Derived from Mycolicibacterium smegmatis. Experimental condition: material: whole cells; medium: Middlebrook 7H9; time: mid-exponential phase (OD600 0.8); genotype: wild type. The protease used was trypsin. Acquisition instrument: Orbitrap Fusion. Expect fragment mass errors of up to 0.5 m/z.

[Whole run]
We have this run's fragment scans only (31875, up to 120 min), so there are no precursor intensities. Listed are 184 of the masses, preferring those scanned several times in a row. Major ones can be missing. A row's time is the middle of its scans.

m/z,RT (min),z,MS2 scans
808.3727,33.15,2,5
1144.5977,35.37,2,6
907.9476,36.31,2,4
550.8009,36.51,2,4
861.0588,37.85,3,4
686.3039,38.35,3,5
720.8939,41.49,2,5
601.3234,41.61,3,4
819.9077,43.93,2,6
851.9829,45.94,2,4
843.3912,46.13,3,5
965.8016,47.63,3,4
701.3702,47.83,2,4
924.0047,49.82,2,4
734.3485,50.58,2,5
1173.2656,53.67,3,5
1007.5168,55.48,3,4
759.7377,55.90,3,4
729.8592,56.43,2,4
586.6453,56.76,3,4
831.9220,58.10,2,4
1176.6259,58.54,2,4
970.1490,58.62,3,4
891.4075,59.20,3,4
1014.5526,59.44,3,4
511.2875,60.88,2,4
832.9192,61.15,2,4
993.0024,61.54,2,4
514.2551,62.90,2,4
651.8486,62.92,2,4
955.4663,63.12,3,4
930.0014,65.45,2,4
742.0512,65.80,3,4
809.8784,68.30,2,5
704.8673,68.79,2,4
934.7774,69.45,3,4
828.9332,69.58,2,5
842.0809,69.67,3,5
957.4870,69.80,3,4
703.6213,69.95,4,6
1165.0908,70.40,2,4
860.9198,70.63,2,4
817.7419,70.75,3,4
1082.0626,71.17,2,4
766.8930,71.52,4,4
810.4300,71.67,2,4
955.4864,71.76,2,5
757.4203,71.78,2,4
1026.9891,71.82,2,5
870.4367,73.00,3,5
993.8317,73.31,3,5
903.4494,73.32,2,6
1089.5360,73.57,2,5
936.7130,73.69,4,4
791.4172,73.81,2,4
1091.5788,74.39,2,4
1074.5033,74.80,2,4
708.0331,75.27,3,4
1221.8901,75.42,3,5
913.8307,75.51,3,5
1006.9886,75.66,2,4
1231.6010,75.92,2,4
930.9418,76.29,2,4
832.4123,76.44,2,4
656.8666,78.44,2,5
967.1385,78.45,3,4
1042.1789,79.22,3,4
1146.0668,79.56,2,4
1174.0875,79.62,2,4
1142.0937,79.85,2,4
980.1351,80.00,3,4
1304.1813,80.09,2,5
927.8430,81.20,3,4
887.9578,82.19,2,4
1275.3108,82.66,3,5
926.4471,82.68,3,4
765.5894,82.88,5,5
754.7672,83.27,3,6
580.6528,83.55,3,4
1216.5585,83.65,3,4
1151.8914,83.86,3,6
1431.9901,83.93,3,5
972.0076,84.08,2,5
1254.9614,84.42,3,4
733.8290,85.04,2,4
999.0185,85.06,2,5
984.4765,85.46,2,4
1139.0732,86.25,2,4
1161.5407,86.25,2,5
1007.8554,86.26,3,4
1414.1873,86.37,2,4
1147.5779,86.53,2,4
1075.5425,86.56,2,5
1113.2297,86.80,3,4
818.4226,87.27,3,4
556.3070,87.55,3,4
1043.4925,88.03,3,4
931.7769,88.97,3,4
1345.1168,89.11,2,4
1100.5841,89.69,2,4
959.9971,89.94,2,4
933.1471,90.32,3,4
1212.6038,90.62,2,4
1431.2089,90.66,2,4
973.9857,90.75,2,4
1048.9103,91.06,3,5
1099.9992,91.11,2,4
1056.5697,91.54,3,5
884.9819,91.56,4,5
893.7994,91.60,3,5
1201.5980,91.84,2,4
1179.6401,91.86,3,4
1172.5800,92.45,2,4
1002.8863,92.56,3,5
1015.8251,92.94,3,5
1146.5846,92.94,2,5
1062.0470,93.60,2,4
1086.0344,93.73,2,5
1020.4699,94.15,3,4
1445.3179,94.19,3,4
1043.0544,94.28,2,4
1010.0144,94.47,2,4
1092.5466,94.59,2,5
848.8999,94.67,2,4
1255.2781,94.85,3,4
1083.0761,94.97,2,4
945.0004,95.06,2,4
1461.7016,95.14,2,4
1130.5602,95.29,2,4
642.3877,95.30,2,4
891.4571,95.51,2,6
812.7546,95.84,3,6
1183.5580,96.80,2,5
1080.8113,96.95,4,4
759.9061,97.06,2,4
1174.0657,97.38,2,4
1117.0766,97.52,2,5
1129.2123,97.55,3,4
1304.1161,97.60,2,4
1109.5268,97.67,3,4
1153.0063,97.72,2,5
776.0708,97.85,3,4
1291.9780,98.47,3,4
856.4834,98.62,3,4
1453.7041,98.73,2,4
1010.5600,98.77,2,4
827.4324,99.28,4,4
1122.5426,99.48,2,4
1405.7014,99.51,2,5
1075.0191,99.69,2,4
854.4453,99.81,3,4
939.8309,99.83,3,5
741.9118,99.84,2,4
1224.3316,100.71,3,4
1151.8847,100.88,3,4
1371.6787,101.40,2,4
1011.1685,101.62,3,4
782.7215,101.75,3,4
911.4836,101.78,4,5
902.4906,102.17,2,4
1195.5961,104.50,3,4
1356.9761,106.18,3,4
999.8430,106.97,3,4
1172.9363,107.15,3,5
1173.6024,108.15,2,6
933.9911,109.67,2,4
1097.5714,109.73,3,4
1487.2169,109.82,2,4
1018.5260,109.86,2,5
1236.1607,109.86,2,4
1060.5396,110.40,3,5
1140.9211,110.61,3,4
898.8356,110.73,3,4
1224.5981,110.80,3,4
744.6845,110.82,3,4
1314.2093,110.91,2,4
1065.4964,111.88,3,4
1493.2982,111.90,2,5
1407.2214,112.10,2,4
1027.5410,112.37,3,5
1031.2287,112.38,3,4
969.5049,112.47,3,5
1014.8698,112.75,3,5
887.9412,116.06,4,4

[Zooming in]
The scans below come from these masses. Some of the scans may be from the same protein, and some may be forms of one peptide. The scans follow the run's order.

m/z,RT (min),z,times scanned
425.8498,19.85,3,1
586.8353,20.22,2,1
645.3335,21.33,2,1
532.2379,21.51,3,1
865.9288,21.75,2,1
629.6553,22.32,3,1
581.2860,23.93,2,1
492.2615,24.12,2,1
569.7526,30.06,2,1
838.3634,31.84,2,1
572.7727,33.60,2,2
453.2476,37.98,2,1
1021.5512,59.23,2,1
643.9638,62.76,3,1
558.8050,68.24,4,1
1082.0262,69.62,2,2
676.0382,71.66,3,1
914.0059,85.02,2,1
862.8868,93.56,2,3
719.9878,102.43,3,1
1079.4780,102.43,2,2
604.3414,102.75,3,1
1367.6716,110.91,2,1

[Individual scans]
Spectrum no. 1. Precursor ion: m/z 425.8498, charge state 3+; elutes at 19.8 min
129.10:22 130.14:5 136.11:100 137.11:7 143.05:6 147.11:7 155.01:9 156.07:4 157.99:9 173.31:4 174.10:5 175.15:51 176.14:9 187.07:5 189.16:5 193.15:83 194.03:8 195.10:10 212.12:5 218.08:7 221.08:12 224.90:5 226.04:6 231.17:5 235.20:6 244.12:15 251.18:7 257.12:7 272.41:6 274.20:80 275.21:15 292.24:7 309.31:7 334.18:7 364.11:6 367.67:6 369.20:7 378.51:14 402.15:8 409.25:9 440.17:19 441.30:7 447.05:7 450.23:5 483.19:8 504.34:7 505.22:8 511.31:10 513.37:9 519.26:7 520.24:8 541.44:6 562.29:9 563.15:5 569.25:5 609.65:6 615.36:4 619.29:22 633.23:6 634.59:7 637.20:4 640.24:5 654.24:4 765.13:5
Suggested sequence: GYGAGNHDDDVR (prob. 99%)
Protein: Alanine--tRNA ligase (alaS, A0QWQ4)
Annotation: 175.15 -> y1, 274.20 -> y2, 195.10 -> y3 2+, 504.34 -> y4, 619.29 -> y5, 221.08 -> b2, 520.24 -> b6, 193.15 -> a2, 378.51 -> y6 2+ or b8-NH3 2+, 136.11 -> imm(Y)

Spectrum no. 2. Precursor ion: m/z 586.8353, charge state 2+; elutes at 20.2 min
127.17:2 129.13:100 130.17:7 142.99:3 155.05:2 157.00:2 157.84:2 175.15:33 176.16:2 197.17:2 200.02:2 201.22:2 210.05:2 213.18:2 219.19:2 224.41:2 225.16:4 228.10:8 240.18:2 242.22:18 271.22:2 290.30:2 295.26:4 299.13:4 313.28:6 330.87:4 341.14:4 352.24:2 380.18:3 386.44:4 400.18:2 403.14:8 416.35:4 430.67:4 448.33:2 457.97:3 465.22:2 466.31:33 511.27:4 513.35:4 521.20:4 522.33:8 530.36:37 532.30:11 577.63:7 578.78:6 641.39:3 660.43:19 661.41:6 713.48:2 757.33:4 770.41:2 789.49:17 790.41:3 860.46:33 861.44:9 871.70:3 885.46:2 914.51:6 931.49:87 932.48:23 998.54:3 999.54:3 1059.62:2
Suggested sequence: LKAAEKELDR (prob. 99%)
Protein: Alanine--tRNA ligase (alaS, A0QWQ4)
Annotation: 175.15 -> y1, 290.30 -> y2, 403.14 -> y3, 532.30 -> y4, 660.43 -> y5, 330.87 -> y5 2+, 789.49 -> y6, 860.46 -> y7, 931.49 -> y8, 466.31 -> y8 2+, 530.36 -> y9 2+, 242.22 -> b2, 313.28 -> b3, 513.35 -> b5, 641.39 -> b6, 998.54 -> b9, 914.51 -> y8-NH3, 225.16 -> b2-NH3, 295.26 -> b3-H2O, 661.41 -> y5 13C, 790.41 -> y6 13C, 861.44 -> y7 13C, 932.48 -> y8 13C, 999.54 -> b9 13C

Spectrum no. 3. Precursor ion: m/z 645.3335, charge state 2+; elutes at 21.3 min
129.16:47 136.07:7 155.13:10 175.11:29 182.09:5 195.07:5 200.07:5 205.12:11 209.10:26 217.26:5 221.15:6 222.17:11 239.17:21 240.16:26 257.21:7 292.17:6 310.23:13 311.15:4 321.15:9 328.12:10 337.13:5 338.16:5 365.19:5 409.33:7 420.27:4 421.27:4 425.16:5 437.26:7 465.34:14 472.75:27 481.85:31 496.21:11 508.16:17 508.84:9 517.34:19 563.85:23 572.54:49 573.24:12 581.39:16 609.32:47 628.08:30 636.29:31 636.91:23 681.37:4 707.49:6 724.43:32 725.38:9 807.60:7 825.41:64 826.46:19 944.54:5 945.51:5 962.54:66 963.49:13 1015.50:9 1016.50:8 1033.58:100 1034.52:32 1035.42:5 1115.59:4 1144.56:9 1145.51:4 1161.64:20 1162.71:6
Suggested sequence: KQAHTDLSAYR (prob. 99%)
Protein: Alanine--tRNA ligase (alaS, A0QWQ4)
Annotation: 175.11 -> y1, 338.16 -> y2, 409.33 -> y3, 496.21 -> y4, 609.32 -> y5, 724.43 -> y6, 825.41 -> y7, 962.54 -> y8, 481.85 -> y8 2+, 1033.58 -> y9, 517.34 -> y9 2+, 1161.64 -> y10, 581.39 -> y10 2+, 257.21 -> b2, 328.12 -> b3, 465.34 -> b4, 681.37 -> b6, 1115.59 -> b10, 321.15 -> y2-NH3, 707.49 -> y6-NH3, 807.60 -> y7-H2O, 944.54 -> y8-H2O, 472.75 -> y8-H2O 2+, 1015.50 -> y9-H2O, 1144.56 -> y10-NH3, 572.54 -> y10-H2O 2+, 239.17 -> b2-H2O, 240.16 -> b2-NH3, 310.23 -> b3-H2O, 437.26 -> a4, 636.29 -> prec-H2O 2+, 136.07 -> imm(Y), 725.38 -> y6 13C, 826.46 -> y7 13C, 963.49 -> y8 13C, 1034.52 -> y9 13C, 1145.51 -> y10-NH3 13C, 1162.71 -> y10 13C

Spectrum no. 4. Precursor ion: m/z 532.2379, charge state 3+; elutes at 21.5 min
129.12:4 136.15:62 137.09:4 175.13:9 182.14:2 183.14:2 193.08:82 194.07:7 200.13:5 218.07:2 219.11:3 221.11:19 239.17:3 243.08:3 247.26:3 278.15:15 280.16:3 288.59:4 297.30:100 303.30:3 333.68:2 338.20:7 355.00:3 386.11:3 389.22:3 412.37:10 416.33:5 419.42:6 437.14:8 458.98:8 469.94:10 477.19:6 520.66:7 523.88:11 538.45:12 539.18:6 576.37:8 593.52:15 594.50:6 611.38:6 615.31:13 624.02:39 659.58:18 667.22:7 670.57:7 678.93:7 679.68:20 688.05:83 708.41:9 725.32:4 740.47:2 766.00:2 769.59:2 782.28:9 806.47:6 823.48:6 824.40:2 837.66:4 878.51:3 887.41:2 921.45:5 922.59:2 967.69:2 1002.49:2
Relative to scan 1, this peptide measures about 319.16 Da heavier. Recurring here: scan 1's b2 and y1. Moved by the same mass: scan 1's y2 to 593.52 (y4 here), y4 to 823.48 (y6 here).
Suggested sequence: GYGAGNHDDDVRYR (prob. 99%)
Protein: Alanine--tRNA ligase (alaS, A0QWQ4)
Annotation: 175.13 -> y1, 338.20 -> y2, 593.52 -> y4, 297.30 -> y4 2+, 708.41 -> y5, 823.48 -> y6, 412.37 -> y6 2+, 469.94 -> y7 2+, 538.45 -> y8 2+, 624.02 -> y10 2+, 659.58 -> y11 2+, 688.05 -> y12 2+, 221.11 -> b2, 278.15 -> b3, 887.41 -> b9, 1002.49 -> b10, 576.37 -> y4-NH3, 806.47 -> y6-NH3, 921.45 -> y7-NH3, 193.08 -> a2, 136.15 -> imm(Y), 594.50 -> y4 13C, 824.40 -> y6 13C, 922.59 -> y7-NH3 13C

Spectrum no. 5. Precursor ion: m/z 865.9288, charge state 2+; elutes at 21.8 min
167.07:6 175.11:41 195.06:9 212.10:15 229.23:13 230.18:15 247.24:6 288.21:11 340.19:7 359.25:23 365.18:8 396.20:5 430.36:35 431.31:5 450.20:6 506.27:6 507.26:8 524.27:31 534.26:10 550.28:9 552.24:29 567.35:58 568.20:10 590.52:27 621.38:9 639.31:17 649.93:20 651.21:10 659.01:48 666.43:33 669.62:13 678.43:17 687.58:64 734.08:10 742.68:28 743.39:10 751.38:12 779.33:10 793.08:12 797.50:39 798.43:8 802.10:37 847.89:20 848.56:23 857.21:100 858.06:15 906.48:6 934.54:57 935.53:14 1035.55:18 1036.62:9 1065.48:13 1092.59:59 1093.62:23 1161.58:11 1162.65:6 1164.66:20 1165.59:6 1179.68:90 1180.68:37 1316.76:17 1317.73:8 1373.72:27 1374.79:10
Suggested sequence: GATQGHSGTHMVHAALR (prob. 99%)
Protein: Alanine--tRNA ligase (alaS, A0QWQ4)
Annotation: 175.11 -> y1, 288.21 -> y2, 359.25 -> y3, 430.36 -> y4, 567.35 -> y5, 666.43 -> y6, 797.50 -> y7, 934.54 -> y8, 1035.55 -> y9, 1092.59 -> y10, 1179.68 -> y11, 590.52 -> y11 2+, 1316.76 -> y12, 659.01 -> y12 2+, 1373.72 -> y13, 687.58 -> y13 2+, 751.38 -> y14 2+, 802.10 -> y15 2+, 230.18 -> b3, 552.24 -> b6, 639.31 -> b7, 1065.48 -> b11, 1164.66 -> b12, 550.28 -> y5-NH3, 1161.58 -> y11-H2O, 649.93 -> y12-H2O 2+, 793.08 -> y15-H2O 2+, 212.10 -> b3-H2O, 340.19 -> b4-H2O, 534.26 -> b6-H2O, 621.38 -> b7-H2O, 779.33 -> b9-H2O, 906.48 -> a10, 524.27 -> a6 or b11-H2O 2+, 857.21 -> prec-H2O 2+, 431.31 -> y4 13C, 568.20 -> y5 13C, 798.43 -> y7 13C, 935.53 -> y8 13C, 1036.62 -> y9 13C, 1093.62 -> y10 13C, 1165.59 -> b12 13C, 1180.68 -> y11 13C, 1317.73 -> y12 13C, 1374.79 -> y13 13C

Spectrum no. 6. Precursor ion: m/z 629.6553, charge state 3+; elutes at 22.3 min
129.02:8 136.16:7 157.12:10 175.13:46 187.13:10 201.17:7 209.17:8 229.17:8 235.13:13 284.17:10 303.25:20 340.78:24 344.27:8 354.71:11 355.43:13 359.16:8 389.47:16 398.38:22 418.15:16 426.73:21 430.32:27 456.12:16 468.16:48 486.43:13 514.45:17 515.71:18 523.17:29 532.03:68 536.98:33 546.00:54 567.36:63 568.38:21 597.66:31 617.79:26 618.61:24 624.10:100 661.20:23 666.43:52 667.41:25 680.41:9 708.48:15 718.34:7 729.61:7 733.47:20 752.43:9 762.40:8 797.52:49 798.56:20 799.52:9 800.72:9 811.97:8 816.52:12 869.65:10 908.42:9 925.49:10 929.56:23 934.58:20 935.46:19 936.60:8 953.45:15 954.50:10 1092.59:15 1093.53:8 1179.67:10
Against scan 5, the neutral mass is about 156.10 Da heavier. The peaks in common include scan 5's y1, y4, y5, y6, y7, y8, y10 and y11. Moved by the same mass: scan 5's b6 to 708.48 (b7 here).
Suggested sequence: RGATQGHSGTHMVHAALR (prob. 99%)
Protein: Alanine--tRNA ligase (alaS, A0QWQ4)
Annotation: 175.13 -> y1, 430.32 -> y4, 567.36 -> y5, 284.17 -> y5 2+, 666.43 -> y6, 797.52 -> y7, 934.58 -> y8, 1092.59 -> y10, 1179.67 -> y11, 514.45 -> b5, 708.48 -> b7, 354.71 -> b7 2+, 398.38 -> b8 2+, 426.73 -> b9 2+, 953.45 -> b10, 546.00 -> b11 2+, 661.20 -> b13 2+, 729.61 -> b14 2+, 800.72 -> b16 2+, 157.12 -> y1-H2O, 536.98 -> b11-H2O 2+, 680.41 -> a7, 359.16 -> y3 or y10-H2O 3+, 468.16 -> b10-H2O 2+ or y8 2+, 568.38 -> y5 13C, 667.41 -> y6 13C, 798.56 -> y7 13C, 954.50 -> b10 13C, 1093.53 -> y10 13C

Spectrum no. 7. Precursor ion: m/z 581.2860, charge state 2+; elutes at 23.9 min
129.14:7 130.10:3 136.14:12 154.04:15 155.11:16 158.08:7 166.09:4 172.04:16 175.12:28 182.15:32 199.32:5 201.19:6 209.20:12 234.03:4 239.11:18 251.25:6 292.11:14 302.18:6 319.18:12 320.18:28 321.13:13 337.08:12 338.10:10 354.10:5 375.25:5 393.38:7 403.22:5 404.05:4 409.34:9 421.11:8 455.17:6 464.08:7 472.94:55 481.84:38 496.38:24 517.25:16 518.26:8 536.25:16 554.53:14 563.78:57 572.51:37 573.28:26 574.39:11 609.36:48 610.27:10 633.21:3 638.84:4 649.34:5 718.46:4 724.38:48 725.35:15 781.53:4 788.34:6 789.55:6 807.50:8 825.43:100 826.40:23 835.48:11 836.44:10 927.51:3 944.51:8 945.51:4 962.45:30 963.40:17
Compared with scan 3, this peptide measures about 128.10 Da lighter. Recurring here: that scan's y3, y4, y5, y6, y7, y8, y8 2+ and y9 2+. Shifted by that mass: scan 3's b4 to 337.08 (b3 here).
Suggested sequence: QAHTDLSAYR (prob. 99%)
Protein: Alanine--tRNA ligase (alaS, A0QWQ4)
Annotation: 175.12 -> y1, 409.34 -> y3, 496.38 -> y4, 609.36 -> y5, 724.38 -> y6, 825.43 -> y7, 962.45 -> y8, 481.84 -> y8 2+, 517.25 -> y9 2+, 337.08 -> b3, 158.08 -> y1-NH3, 944.51 -> y8-H2O, 472.94 -> y8-H2O 2+, 182.15 -> b2-H2O, 319.18 -> b3-H2O, 421.11 -> b4-NH3, 536.25 -> b5-NH3, 649.34 -> b6-NH3, 172.04 -> a2, 320.18 -> b3-NH3 or y2-H2O, 572.51 -> prec-H2O 2+, 136.14 -> imm(Y), 610.27 -> y5 13C, 725.35 -> y6 13C, 826.40 -> y7 13C, 963.40 -> y8 13C

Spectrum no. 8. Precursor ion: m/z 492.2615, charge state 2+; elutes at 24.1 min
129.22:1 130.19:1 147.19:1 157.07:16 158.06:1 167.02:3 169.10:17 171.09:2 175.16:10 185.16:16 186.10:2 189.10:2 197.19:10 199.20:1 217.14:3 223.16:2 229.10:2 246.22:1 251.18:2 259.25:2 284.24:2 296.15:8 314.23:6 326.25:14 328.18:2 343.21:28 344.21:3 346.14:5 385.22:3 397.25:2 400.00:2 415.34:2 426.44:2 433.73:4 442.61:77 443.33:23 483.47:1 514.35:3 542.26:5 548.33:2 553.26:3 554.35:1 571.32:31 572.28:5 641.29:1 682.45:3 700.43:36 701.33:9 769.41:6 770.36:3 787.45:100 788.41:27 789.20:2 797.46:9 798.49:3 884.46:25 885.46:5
Suggested sequence: VPSEEVPAR (prob. 99%)
Protein: Alanine--tRNA ligase (alaS, A0QWQ4)
Annotation: 175.16 -> y1, 246.22 -> y2, 343.21 -> y3, 571.32 -> y5, 700.43 -> y6, 787.45 -> y7, 884.46 -> y8, 442.61 -> y8 2+, 197.19 -> b2, 542.26 -> b5, 157.07 -> y1-H2O, 326.25 -> y3-NH3, 553.26 -> y5-H2O, 682.45 -> y6-H2O, 769.41 -> y7-H2O, 433.73 -> y8-H2O 2+, 169.10 -> a2, 514.35 -> a5, 572.28 -> y5 13C, 701.33 -> y6 13C, 788.41 -> y7 13C, 885.46 -> y8 13C

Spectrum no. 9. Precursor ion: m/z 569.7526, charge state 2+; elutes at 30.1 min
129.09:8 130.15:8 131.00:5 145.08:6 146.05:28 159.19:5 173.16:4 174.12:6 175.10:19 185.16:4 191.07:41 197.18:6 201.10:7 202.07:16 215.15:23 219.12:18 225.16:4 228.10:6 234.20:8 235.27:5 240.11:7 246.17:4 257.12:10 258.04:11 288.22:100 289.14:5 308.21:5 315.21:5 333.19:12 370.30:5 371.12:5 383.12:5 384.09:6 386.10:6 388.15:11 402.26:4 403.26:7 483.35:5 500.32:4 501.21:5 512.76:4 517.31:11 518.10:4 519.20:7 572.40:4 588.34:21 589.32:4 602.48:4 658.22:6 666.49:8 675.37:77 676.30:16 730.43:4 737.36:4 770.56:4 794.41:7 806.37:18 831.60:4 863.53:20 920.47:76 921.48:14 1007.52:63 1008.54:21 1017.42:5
Suggested sequence: MSGGMSANDLR (prob. 99%)
Protein: Alanine--tRNA ligase (alaS, A0QWQ4)
Annotation: 175.10 -> y1, 288.22 -> y2, 403.26 -> y3, 517.31 -> y4, 588.34 -> y5, 675.37 -> y6, 806.37 -> y7, 863.53 -> y8, 920.47 -> y9, 1007.52 -> y10, 219.12 -> b2, 333.19 -> b4, 500.32 -> y4-NH3, 201.10 -> b2-H2O, 202.07 -> b2-NH3, 258.04 -> b3-H2O, 315.21 -> b4-H2O, 191.07 -> a2, 589.32 -> y5 13C, 676.30 -> y6 13C, 921.48 -> y9 13C, 1008.54 -> y10 13C

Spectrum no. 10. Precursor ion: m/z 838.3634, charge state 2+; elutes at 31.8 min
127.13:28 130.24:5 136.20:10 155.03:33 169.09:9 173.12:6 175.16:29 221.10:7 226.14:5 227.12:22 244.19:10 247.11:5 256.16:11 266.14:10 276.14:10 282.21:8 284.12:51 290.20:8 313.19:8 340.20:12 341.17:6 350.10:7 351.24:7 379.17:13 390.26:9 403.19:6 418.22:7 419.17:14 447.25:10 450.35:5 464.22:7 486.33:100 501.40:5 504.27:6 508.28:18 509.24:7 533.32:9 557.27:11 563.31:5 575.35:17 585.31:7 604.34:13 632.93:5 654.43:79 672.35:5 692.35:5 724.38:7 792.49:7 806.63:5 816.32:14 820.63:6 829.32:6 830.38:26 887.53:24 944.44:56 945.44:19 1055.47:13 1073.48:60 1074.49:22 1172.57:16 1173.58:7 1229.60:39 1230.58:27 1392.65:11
Suggested sequence: GPEYGVEGGPEANEDR (prob. 99%)
Protein: Alanine--tRNA ligase (alaS, A0QWQ4)
Annotation: 175.16 -> y1, 290.20 -> y2, 419.17 -> y3, 533.32 -> y4, 604.34 -> y5, 830.38 -> y7, 887.53 -> y8, 944.44 -> y9, 1073.48 -> y10, 1172.57 -> y11, 1229.60 -> y12, 1392.65 -> y13, 155.03 -> b2, 284.12 -> b3, 447.25 -> b4, 504.27 -> b5, 1055.47 -> y10-H2O, 266.14 -> b3-H2O, 486.33 -> b5-H2O, 585.31 -> b6-H2O, 127.13 -> a2, 256.16 -> a3, 575.35 -> a6, 136.20 -> imm(Y), 945.44 -> y9 13C, 1074.49 -> y10 13C, 1173.58 -> y11 13C, 1230.58 -> y12 13C

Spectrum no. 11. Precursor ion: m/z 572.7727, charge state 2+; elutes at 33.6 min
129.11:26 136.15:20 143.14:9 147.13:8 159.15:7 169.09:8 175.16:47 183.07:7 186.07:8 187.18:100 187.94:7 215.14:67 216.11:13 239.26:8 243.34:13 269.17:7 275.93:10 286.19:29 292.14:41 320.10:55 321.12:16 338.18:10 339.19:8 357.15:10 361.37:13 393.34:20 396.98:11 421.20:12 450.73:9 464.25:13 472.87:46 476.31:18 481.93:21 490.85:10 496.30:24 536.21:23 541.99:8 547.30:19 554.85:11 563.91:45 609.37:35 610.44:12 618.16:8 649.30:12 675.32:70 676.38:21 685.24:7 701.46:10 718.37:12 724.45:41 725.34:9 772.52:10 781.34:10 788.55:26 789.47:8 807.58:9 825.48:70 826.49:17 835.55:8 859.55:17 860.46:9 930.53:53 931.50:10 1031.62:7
Against scan 7, the neutral mass is about 17.03 Da lighter. Recurring here: scan 7's y1, y4, y5, y6, y7 and y8 2+. Moved by the same mass: that scan's b3 to 320.10.
Suggested sequence: (pyro)-QAHTDLSAYR (prob. 99%)
Protein: Alanine--tRNA ligase (alaS, A0QWQ4)
Annotation: 175.16 -> y1, 338.18 -> y2, 496.30 -> y4, 609.37 -> y5, 724.45 -> y6, 825.48 -> y7, 481.93 -> y8 2+, 183.07 -> b2, 320.10 -> b3, 421.20 -> b4, 536.21 -> b5, 649.30 -> b6, 718.37 -> b7-H2O, 292.14 -> a3, 563.91 -> prec-H2O 2+, 136.15 -> imm(Y), 610.44 -> y5 13C, 725.34 -> y6 13C, 826.49 -> y7 13C

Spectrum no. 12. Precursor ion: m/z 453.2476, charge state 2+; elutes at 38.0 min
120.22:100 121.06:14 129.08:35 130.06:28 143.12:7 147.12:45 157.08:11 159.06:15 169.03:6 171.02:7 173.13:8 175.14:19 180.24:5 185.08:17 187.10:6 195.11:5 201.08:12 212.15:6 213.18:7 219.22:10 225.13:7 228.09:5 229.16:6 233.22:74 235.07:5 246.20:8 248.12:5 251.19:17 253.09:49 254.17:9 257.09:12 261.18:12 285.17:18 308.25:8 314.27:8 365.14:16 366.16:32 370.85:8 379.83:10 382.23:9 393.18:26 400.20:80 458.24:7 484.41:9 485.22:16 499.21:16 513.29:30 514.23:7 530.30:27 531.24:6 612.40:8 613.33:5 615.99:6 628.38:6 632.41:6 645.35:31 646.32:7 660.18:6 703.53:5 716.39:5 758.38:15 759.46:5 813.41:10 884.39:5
Suggested sequence: FLDHFVK (prob. 99%)
Protein: Alanine--tRNA ligase (alaS, A0QWQ4)
Annotation: 147.12 -> y1, 246.20 -> y2, 393.18 -> y3, 530.30 -> y4, 645.35 -> y5, 758.38 -> y6, 379.83 -> y6 2+, 261.18 -> b2, 513.29 -> b4, 660.18 -> b5, 129.08 -> y1-H2O, 228.09 -> y2-H2O, 229.16 -> y2-NH3, 628.38 -> y5-NH3, 233.22 -> a2, 485.22 -> a4, 632.41 -> a5, 514.23 -> b4 13C, 531.24 -> y4 13C, 646.32 -> y5 13C

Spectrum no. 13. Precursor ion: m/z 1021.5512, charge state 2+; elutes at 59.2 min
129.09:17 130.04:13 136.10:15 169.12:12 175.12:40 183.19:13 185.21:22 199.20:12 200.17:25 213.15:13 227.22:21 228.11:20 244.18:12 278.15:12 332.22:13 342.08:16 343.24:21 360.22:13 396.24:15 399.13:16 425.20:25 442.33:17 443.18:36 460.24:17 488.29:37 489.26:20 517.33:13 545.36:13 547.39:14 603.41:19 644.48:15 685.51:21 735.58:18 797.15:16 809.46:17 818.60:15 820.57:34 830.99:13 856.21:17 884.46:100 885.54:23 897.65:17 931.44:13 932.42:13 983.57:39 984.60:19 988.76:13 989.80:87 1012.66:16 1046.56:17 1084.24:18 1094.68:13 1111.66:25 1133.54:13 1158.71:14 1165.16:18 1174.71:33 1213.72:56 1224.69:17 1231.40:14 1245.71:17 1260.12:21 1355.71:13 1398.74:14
Compared with scan 8, the neutral mass is about 1058.58 Da heavier. Shared peaks include scan 8's y1, y3 and y8.
Suggested sequence: ALM(ox)AGLASSLKVPSEEVPAR (prob. 99%)
Protein: Alanine--tRNA ligase (alaS, A0QWQ4)
Annotation: 175.12 -> y1, 343.24 -> y3, 442.33 -> y4, 884.46 -> y8, 983.57 -> y9, 1111.66 -> y10, 1224.69 -> y11, 1398.74 -> y13, 735.58 -> y14 2+, 820.57 -> y16 2+, 856.21 -> y17 2+, 185.21 -> b2, 332.22 -> b3, 460.24 -> b5, 644.48 -> b7, 931.44 -> b10, 1158.71 -> b12, 545.36 -> a6, 1012.66 -> prec-H2O 2+, 885.54 -> y8 13C, 984.60 -> y9 13C

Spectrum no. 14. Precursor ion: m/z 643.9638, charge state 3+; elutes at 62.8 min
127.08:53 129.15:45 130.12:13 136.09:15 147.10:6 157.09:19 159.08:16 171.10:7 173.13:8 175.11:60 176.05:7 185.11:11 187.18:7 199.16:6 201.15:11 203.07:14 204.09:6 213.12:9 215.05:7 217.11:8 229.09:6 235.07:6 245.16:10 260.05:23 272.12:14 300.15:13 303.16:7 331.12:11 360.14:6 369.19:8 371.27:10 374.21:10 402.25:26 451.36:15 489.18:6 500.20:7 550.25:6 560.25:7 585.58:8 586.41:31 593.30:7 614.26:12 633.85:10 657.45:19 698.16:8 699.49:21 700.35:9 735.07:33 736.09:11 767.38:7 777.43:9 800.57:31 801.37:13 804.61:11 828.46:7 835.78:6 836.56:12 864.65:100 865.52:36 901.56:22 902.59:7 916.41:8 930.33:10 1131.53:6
Suggested sequence: AMGAMAMFGERYPDQVR (prob. 99%)
Protein: Alanine--tRNA ligase (alaS, A0QWQ4)
Annotation: 175.11 -> y1, 402.25 -> y3, 614.26 -> y5, 777.43 -> y6, 560.25 -> y9 2+, 374.21 -> y9 3+, 633.85 -> y10 2+, 699.49 -> y11 2+, 735.07 -> y12 2+, 800.57 -> y13 2+, 835.78 -> y14 2+, 864.65 -> y15 2+, 930.33 -> y16 2+, 203.07 -> b2, 260.05 -> b3, 331.12 -> b4, 157.09 -> y1-H2O, 500.20 -> y4-NH3, 916.41 -> y7-NH3, 185.11 -> b2-H2O, 303.16 -> a4, 136.09 -> imm(Y)

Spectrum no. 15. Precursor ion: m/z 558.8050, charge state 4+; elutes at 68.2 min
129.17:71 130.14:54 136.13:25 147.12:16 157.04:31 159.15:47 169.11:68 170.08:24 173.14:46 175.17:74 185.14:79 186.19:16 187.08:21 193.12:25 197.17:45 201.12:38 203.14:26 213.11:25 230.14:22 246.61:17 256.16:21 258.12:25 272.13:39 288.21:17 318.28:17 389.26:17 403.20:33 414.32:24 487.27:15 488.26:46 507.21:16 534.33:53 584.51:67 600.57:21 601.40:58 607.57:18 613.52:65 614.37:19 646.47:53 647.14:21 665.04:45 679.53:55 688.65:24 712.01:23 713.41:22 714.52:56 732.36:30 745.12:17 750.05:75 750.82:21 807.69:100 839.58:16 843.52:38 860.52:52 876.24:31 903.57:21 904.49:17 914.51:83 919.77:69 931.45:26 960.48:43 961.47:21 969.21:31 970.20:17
Suggested sequence: VPVVSHDGLEADRVELILDR (prob. 99%)
Protein: Alanine--tRNA ligase (alaS, A0QWQ4)
Annotation: 175.17 -> y1, 403.20 -> y3, 600.57 -> y10 2+, 665.04 -> y11 2+, 750.05 -> y13 2+, 807.69 -> y14 2+, 876.24 -> y15 2+, 584.51 -> y15 3+, 919.77 -> y16 2+, 613.52 -> y16 3+, 969.21 -> y17 2+, 646.47 -> y17 3+, 712.01 -> y19 3+, 197.17 -> b2, 688.65 -> b13 2+, 157.04 -> y1-H2O, 839.58 -> y7-H2O, 169.11 -> a2, 679.53 -> y18 3+ or b13-H2O 2+

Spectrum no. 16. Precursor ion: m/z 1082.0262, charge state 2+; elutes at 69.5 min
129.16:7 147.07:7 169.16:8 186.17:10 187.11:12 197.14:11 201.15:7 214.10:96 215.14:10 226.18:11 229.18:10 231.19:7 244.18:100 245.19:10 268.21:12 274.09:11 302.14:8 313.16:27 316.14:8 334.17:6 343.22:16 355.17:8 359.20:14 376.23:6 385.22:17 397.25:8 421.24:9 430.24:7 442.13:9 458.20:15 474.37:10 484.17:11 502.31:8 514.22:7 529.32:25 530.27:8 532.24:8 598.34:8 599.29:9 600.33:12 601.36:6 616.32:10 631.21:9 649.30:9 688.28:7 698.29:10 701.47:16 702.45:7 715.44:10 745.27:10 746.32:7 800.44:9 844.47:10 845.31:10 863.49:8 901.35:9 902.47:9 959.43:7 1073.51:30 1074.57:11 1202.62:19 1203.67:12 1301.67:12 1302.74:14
Suggested sequence: VNVESGEFVEGDTVTAAVDPK (prob. 99%)
Protein: Alanine--tRNA ligase (alaS, A0QWQ4)
Annotation: 147.07 -> y1, 244.18 -> y2, 359.20 -> y3, 458.20 -> y4, 600.33 -> y6, 701.47 -> y7, 800.44 -> y8, 1073.51 -> y11, 1202.62 -> y12, 1301.67 -> y13, 214.10 -> b2, 313.16 -> b3, 442.13 -> b4, 715.44 -> b7, 129.16 -> y1-H2O, 226.18 -> y2-H2O, 197.14 -> b2-NH3, 698.29 -> b7-NH3, 844.47 -> b8-H2O, 186.17 -> a2, 529.32 -> y5 or b5, 702.45 -> y7 13C, 1074.57 -> y11 13C, 1203.67 -> y12 13C

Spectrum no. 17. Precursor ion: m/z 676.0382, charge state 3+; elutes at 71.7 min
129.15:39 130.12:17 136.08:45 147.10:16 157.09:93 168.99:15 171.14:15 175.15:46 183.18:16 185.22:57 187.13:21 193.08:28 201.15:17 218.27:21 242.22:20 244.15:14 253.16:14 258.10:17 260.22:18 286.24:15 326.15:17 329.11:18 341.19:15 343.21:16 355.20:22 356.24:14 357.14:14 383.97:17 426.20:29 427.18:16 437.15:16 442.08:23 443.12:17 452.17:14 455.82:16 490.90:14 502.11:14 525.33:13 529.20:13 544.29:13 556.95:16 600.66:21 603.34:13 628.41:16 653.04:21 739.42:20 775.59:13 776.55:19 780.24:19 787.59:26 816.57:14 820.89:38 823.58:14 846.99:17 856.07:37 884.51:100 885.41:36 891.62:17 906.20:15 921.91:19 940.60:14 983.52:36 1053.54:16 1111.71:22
Compared with scan 13, the neutral mass is about 16.00 Da lighter. Recurring here: scan 13's b2, y1, y3, y8, y9, y10, y16 2+ and y17 2+. Shifted by that mass: scan 13's b7 to 628.41.
Suggested sequence: ALMAGLASSLKVPSEEVPAR (prob. 99%)
Protein: Alanine--tRNA ligase (alaS, A0QWQ4)
Annotation: 175.15 -> y1, 343.21 -> y3, 286.24 -> y5 2+, 787.59 -> y7, 884.51 -> y8, 983.52 -> y9, 1111.71 -> y10, 820.89 -> y16 2+, 856.07 -> y17 2+, 185.22 -> b2, 628.41 -> b7, 157.09 -> a2 or y1-H2O, 885.41 -> y8 13C

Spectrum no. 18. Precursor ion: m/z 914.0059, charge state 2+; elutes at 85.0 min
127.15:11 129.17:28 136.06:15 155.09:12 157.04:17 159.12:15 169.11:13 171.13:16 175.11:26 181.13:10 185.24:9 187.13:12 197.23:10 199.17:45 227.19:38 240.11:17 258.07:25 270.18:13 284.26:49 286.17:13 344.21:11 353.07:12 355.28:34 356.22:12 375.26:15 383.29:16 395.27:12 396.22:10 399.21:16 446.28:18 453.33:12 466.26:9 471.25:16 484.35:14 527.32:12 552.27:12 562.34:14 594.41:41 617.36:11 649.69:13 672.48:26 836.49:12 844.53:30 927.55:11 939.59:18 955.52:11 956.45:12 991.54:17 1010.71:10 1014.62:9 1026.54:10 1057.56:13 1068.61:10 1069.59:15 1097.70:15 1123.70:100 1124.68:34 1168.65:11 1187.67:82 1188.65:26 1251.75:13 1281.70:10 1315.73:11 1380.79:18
Suggested sequence: LLGVEQPVM(ox)GDLIATVR (prob. 99%)
Protein: Alanine--tRNA ligase (alaS, A0QWQ4)
Annotation: 175.11 -> y1, 375.26 -> y3, 446.28 -> y4, 672.48 -> y6, 844.53 -> y8, 991.54 -> y9, 1187.67 -> y11, 594.41 -> y11 2+, 1315.73 -> y12, 227.19 -> b2, 284.26 -> b3, 383.29 -> b4, 836.49 -> b8, 157.04 -> y1-H2O, 199.17 -> a2, 355.28 -> a4, 484.35 -> a5, 955.52 -> a9, 1188.65 -> y11 13C

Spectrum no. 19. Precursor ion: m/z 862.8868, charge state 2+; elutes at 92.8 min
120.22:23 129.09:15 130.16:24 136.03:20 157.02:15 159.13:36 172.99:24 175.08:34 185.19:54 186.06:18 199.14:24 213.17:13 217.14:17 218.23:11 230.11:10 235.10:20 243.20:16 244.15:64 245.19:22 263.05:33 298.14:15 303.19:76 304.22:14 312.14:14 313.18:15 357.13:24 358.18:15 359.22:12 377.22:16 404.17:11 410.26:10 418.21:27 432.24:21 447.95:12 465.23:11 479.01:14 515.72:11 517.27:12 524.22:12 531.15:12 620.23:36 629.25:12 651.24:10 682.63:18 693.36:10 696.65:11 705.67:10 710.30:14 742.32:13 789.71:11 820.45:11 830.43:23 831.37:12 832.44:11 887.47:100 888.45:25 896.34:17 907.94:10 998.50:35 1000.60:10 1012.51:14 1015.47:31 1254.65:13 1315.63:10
Suggested sequence: FDFNWQGPLSDDQR (prob. 99%)
Protein: Alanine--tRNA ligase (alaS, A0QWQ4)
Annotation: 175.08 -> y1, 303.19 -> y2, 418.21 -> y3, 620.23 -> y5, 830.43 -> y7, 887.47 -> y8, 1015.47 -> y9, 1315.63 -> y11, 263.05 -> b2, 410.26 -> b3, 524.22 -> b4, 710.30 -> b5, 157.02 -> y1-H2O, 998.50 -> y9-NH3, 693.36 -> b5-NH3, 235.10 -> a2, 159.13 -> imm(W), 831.37 -> y7 13C, 888.45 -> y8 13C

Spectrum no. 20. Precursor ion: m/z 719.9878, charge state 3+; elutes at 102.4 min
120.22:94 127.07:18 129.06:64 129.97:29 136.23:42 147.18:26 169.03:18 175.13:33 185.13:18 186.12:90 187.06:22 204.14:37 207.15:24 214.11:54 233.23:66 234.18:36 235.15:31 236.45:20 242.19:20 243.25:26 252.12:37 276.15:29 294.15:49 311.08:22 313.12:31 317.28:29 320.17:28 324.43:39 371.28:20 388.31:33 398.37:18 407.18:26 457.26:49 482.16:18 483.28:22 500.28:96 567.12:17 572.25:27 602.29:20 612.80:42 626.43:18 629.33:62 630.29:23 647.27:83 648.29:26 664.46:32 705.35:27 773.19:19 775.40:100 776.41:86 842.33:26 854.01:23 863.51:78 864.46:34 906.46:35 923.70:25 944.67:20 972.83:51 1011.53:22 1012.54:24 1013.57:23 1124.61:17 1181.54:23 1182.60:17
Suggested sequence: HNTFFQMAGNFSFGDYFK (prob. 99%)
Protein: Alanine--tRNA ligase (alaS, A0QWQ4)
Annotation: 147.18 -> y1, 294.15 -> y2, 457.26 -> y3, 572.25 -> y4, 629.33 -> y5, 776.41 -> y6, 863.51 -> y7, 1124.61 -> y9, 1181.54 -> y10, 252.12 -> b2, 500.28 -> b4, 647.27 -> b5, 324.43 -> b5 2+, 775.40 -> b6, 388.31 -> b6 2+, 906.46 -> b7, 129.06 -> y1-H2O, 276.15 -> y2-H2O, 482.16 -> b4-H2O, 483.28 -> b4-NH3, 120.22 -> imm(F), 136.23 -> imm(Y), 864.46 -> y7 13C, 1182.60 -> y10 13C

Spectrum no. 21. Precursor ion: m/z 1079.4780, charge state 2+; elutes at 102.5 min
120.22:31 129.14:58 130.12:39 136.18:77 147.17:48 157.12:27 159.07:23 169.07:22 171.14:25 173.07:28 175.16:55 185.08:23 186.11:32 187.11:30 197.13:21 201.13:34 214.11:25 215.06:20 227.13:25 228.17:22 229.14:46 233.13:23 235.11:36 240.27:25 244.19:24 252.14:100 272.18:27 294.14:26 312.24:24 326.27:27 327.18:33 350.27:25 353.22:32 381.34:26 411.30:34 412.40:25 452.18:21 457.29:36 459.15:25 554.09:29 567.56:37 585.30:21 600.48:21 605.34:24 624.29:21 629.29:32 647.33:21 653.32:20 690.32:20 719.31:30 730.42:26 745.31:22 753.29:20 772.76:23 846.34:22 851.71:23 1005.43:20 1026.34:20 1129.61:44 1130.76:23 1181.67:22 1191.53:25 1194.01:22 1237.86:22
The same neutral mass as scan 20, in a different charge state and at about the same time. Shared peaks include scan 20's b2, b5, y1, y2, y3, y5 and y10.
Suggested sequence: HNTFFQMAGNFSFGDYFK (prob. 90%)
Protein: Alanine--tRNA ligase (alaS, A0QWQ4)
Annotation: 147.17 -> y1, 294.14 -> y2, 457.29 -> y3, 629.29 -> y5, 1181.67 -> y10, 252.14 -> b2, 353.22 -> b3, 647.33 -> b5, 129.14 -> y1-H2O, 846.34 -> y7-NH3, 235.11 -> b2-NH3, 120.22 -> imm(F), 136.18 -> imm(Y)

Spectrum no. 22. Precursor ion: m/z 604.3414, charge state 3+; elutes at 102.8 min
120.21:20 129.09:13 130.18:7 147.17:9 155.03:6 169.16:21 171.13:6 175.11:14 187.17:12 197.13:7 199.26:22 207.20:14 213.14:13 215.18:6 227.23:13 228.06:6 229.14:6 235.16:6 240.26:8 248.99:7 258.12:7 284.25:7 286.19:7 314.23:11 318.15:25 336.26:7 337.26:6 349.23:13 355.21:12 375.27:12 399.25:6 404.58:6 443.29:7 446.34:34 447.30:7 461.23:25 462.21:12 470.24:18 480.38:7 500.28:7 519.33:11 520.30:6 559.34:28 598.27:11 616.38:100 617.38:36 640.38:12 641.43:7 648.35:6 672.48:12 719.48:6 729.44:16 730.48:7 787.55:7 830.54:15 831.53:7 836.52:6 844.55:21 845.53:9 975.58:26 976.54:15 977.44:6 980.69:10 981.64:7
Relative to scan 18, the neutral mass is about 15.99 Da lighter. Recurring here: scan 18's b2, b3, b8, y1, y3, y4, y6 and y8. Shifted by that mass: scan 18's y9 to 975.58.
Suggested sequence: LLGVEQPVMGDLIATVR (prob. 99%)
Protein: Alanine--tRNA ligase (alaS, A0QWQ4)
Annotation: 175.11 -> y1, 375.27 -> y3, 446.34 -> y4, 559.34 -> y5, 672.48 -> y6, 787.55 -> y7, 844.55 -> y8, 975.58 -> y9, 227.23 -> b2, 284.25 -> b3, 640.38 -> b6, 836.52 -> b8, 199.26 -> a2, 447.30 -> y4 13C, 845.53 -> y8 13C, 976.54 -> y9 13C

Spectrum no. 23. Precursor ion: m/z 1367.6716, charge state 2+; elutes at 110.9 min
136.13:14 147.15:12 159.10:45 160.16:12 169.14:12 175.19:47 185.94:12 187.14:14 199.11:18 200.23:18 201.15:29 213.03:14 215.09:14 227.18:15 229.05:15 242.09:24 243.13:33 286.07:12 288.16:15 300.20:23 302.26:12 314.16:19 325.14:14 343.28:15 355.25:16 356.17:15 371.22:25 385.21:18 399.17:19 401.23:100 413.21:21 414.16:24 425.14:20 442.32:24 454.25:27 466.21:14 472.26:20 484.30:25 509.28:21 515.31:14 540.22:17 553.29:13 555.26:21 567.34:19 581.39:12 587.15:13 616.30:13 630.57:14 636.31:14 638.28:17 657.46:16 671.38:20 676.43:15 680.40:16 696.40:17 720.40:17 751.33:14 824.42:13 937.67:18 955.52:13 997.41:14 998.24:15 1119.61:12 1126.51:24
Suggested sequence: GAIELAWTLLTNPVEEGGYGFDPER (prob. 90%)
Protein: Alanine--tRNA ligase (alaS, A0QWQ4)
Annotation: 175.19 -> y1, 401.23 -> y3, 720.40 -> y6, 997.41 -> y9, 1126.51 -> y10, 242.09 -> b3, 371.22 -> b4, 484.30 -> b5, 555.26 -> b6, 955.52 -> b9, 466.21 -> b5-H2O, 824.42 -> b8-H2O, 343.28 -> a4, 136.13 -> imm(Y), 159.10 -> imm(W)

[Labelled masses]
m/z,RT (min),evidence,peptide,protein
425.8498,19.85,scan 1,GYGAGNHDDDVR,alaS
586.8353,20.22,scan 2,LKAAEKELDR,alaS
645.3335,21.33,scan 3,KQAHTDLSAYR,alaS
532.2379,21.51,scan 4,GYGAGNHDDDVRYR,alaS
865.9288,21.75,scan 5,GATQGHSGTHMVHAALR,alaS
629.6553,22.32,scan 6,RGATQGHSGTHMVHAALR,alaS
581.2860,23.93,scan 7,QAHTDLSAYR,alaS
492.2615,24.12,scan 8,VPSEEVPAR,alaS
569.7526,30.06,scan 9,MSGGMSANDLR,alaS
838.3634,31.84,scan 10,GPEYGVEGGPEANEDR,alaS
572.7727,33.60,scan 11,(pyro)-QAHTDLSAYR,alaS
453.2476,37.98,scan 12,FLDHFVK,alaS
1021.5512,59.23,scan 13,ALM(ox)AGLASSLKVPSEEVPAR,alaS
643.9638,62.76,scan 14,AMGAMAMFGERYPDQVR,alaS
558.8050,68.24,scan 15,VPVVSHDGLEADRVELILDR,alaS
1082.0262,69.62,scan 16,VNVESGEFVEGDTVTAAVDPK,alaS
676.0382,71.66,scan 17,ALMAGLASSLKVPSEEVPAR,alaS
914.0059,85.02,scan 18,LLGVEQPVM(ox)GDLIATVR,alaS
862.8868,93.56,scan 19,FDFNWQGPLSDDQR,alaS
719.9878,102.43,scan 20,HNTFFQMAGNFSFGDYFK,alaS
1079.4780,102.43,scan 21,HNTFFQMAGNFSFGDYFK,alaS
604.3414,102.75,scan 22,LLGVEQPVMGDLIATVR,alaS
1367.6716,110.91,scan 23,GAIELAWTLLTNPVEEGGYGFDPER,alaS

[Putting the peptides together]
- Scans 1, 2, 3, 4, 5, 6, 7, 8, 9, 10, 11, 12, 13, 14, 15, 16, 17, 18, 19, 20, 21, 22 and 23: 19 peptides of Alanine--tRNA ligase (alaS, A0QWQ4). These scans cover residues 10-16, 80-97, 99-123, 179-194, 267-280, 321-337, 445-455, 487-506, 551-571, 574-591, 612-625, 654-670, 729-748, 756-765 and 795-805 of its 896 residues.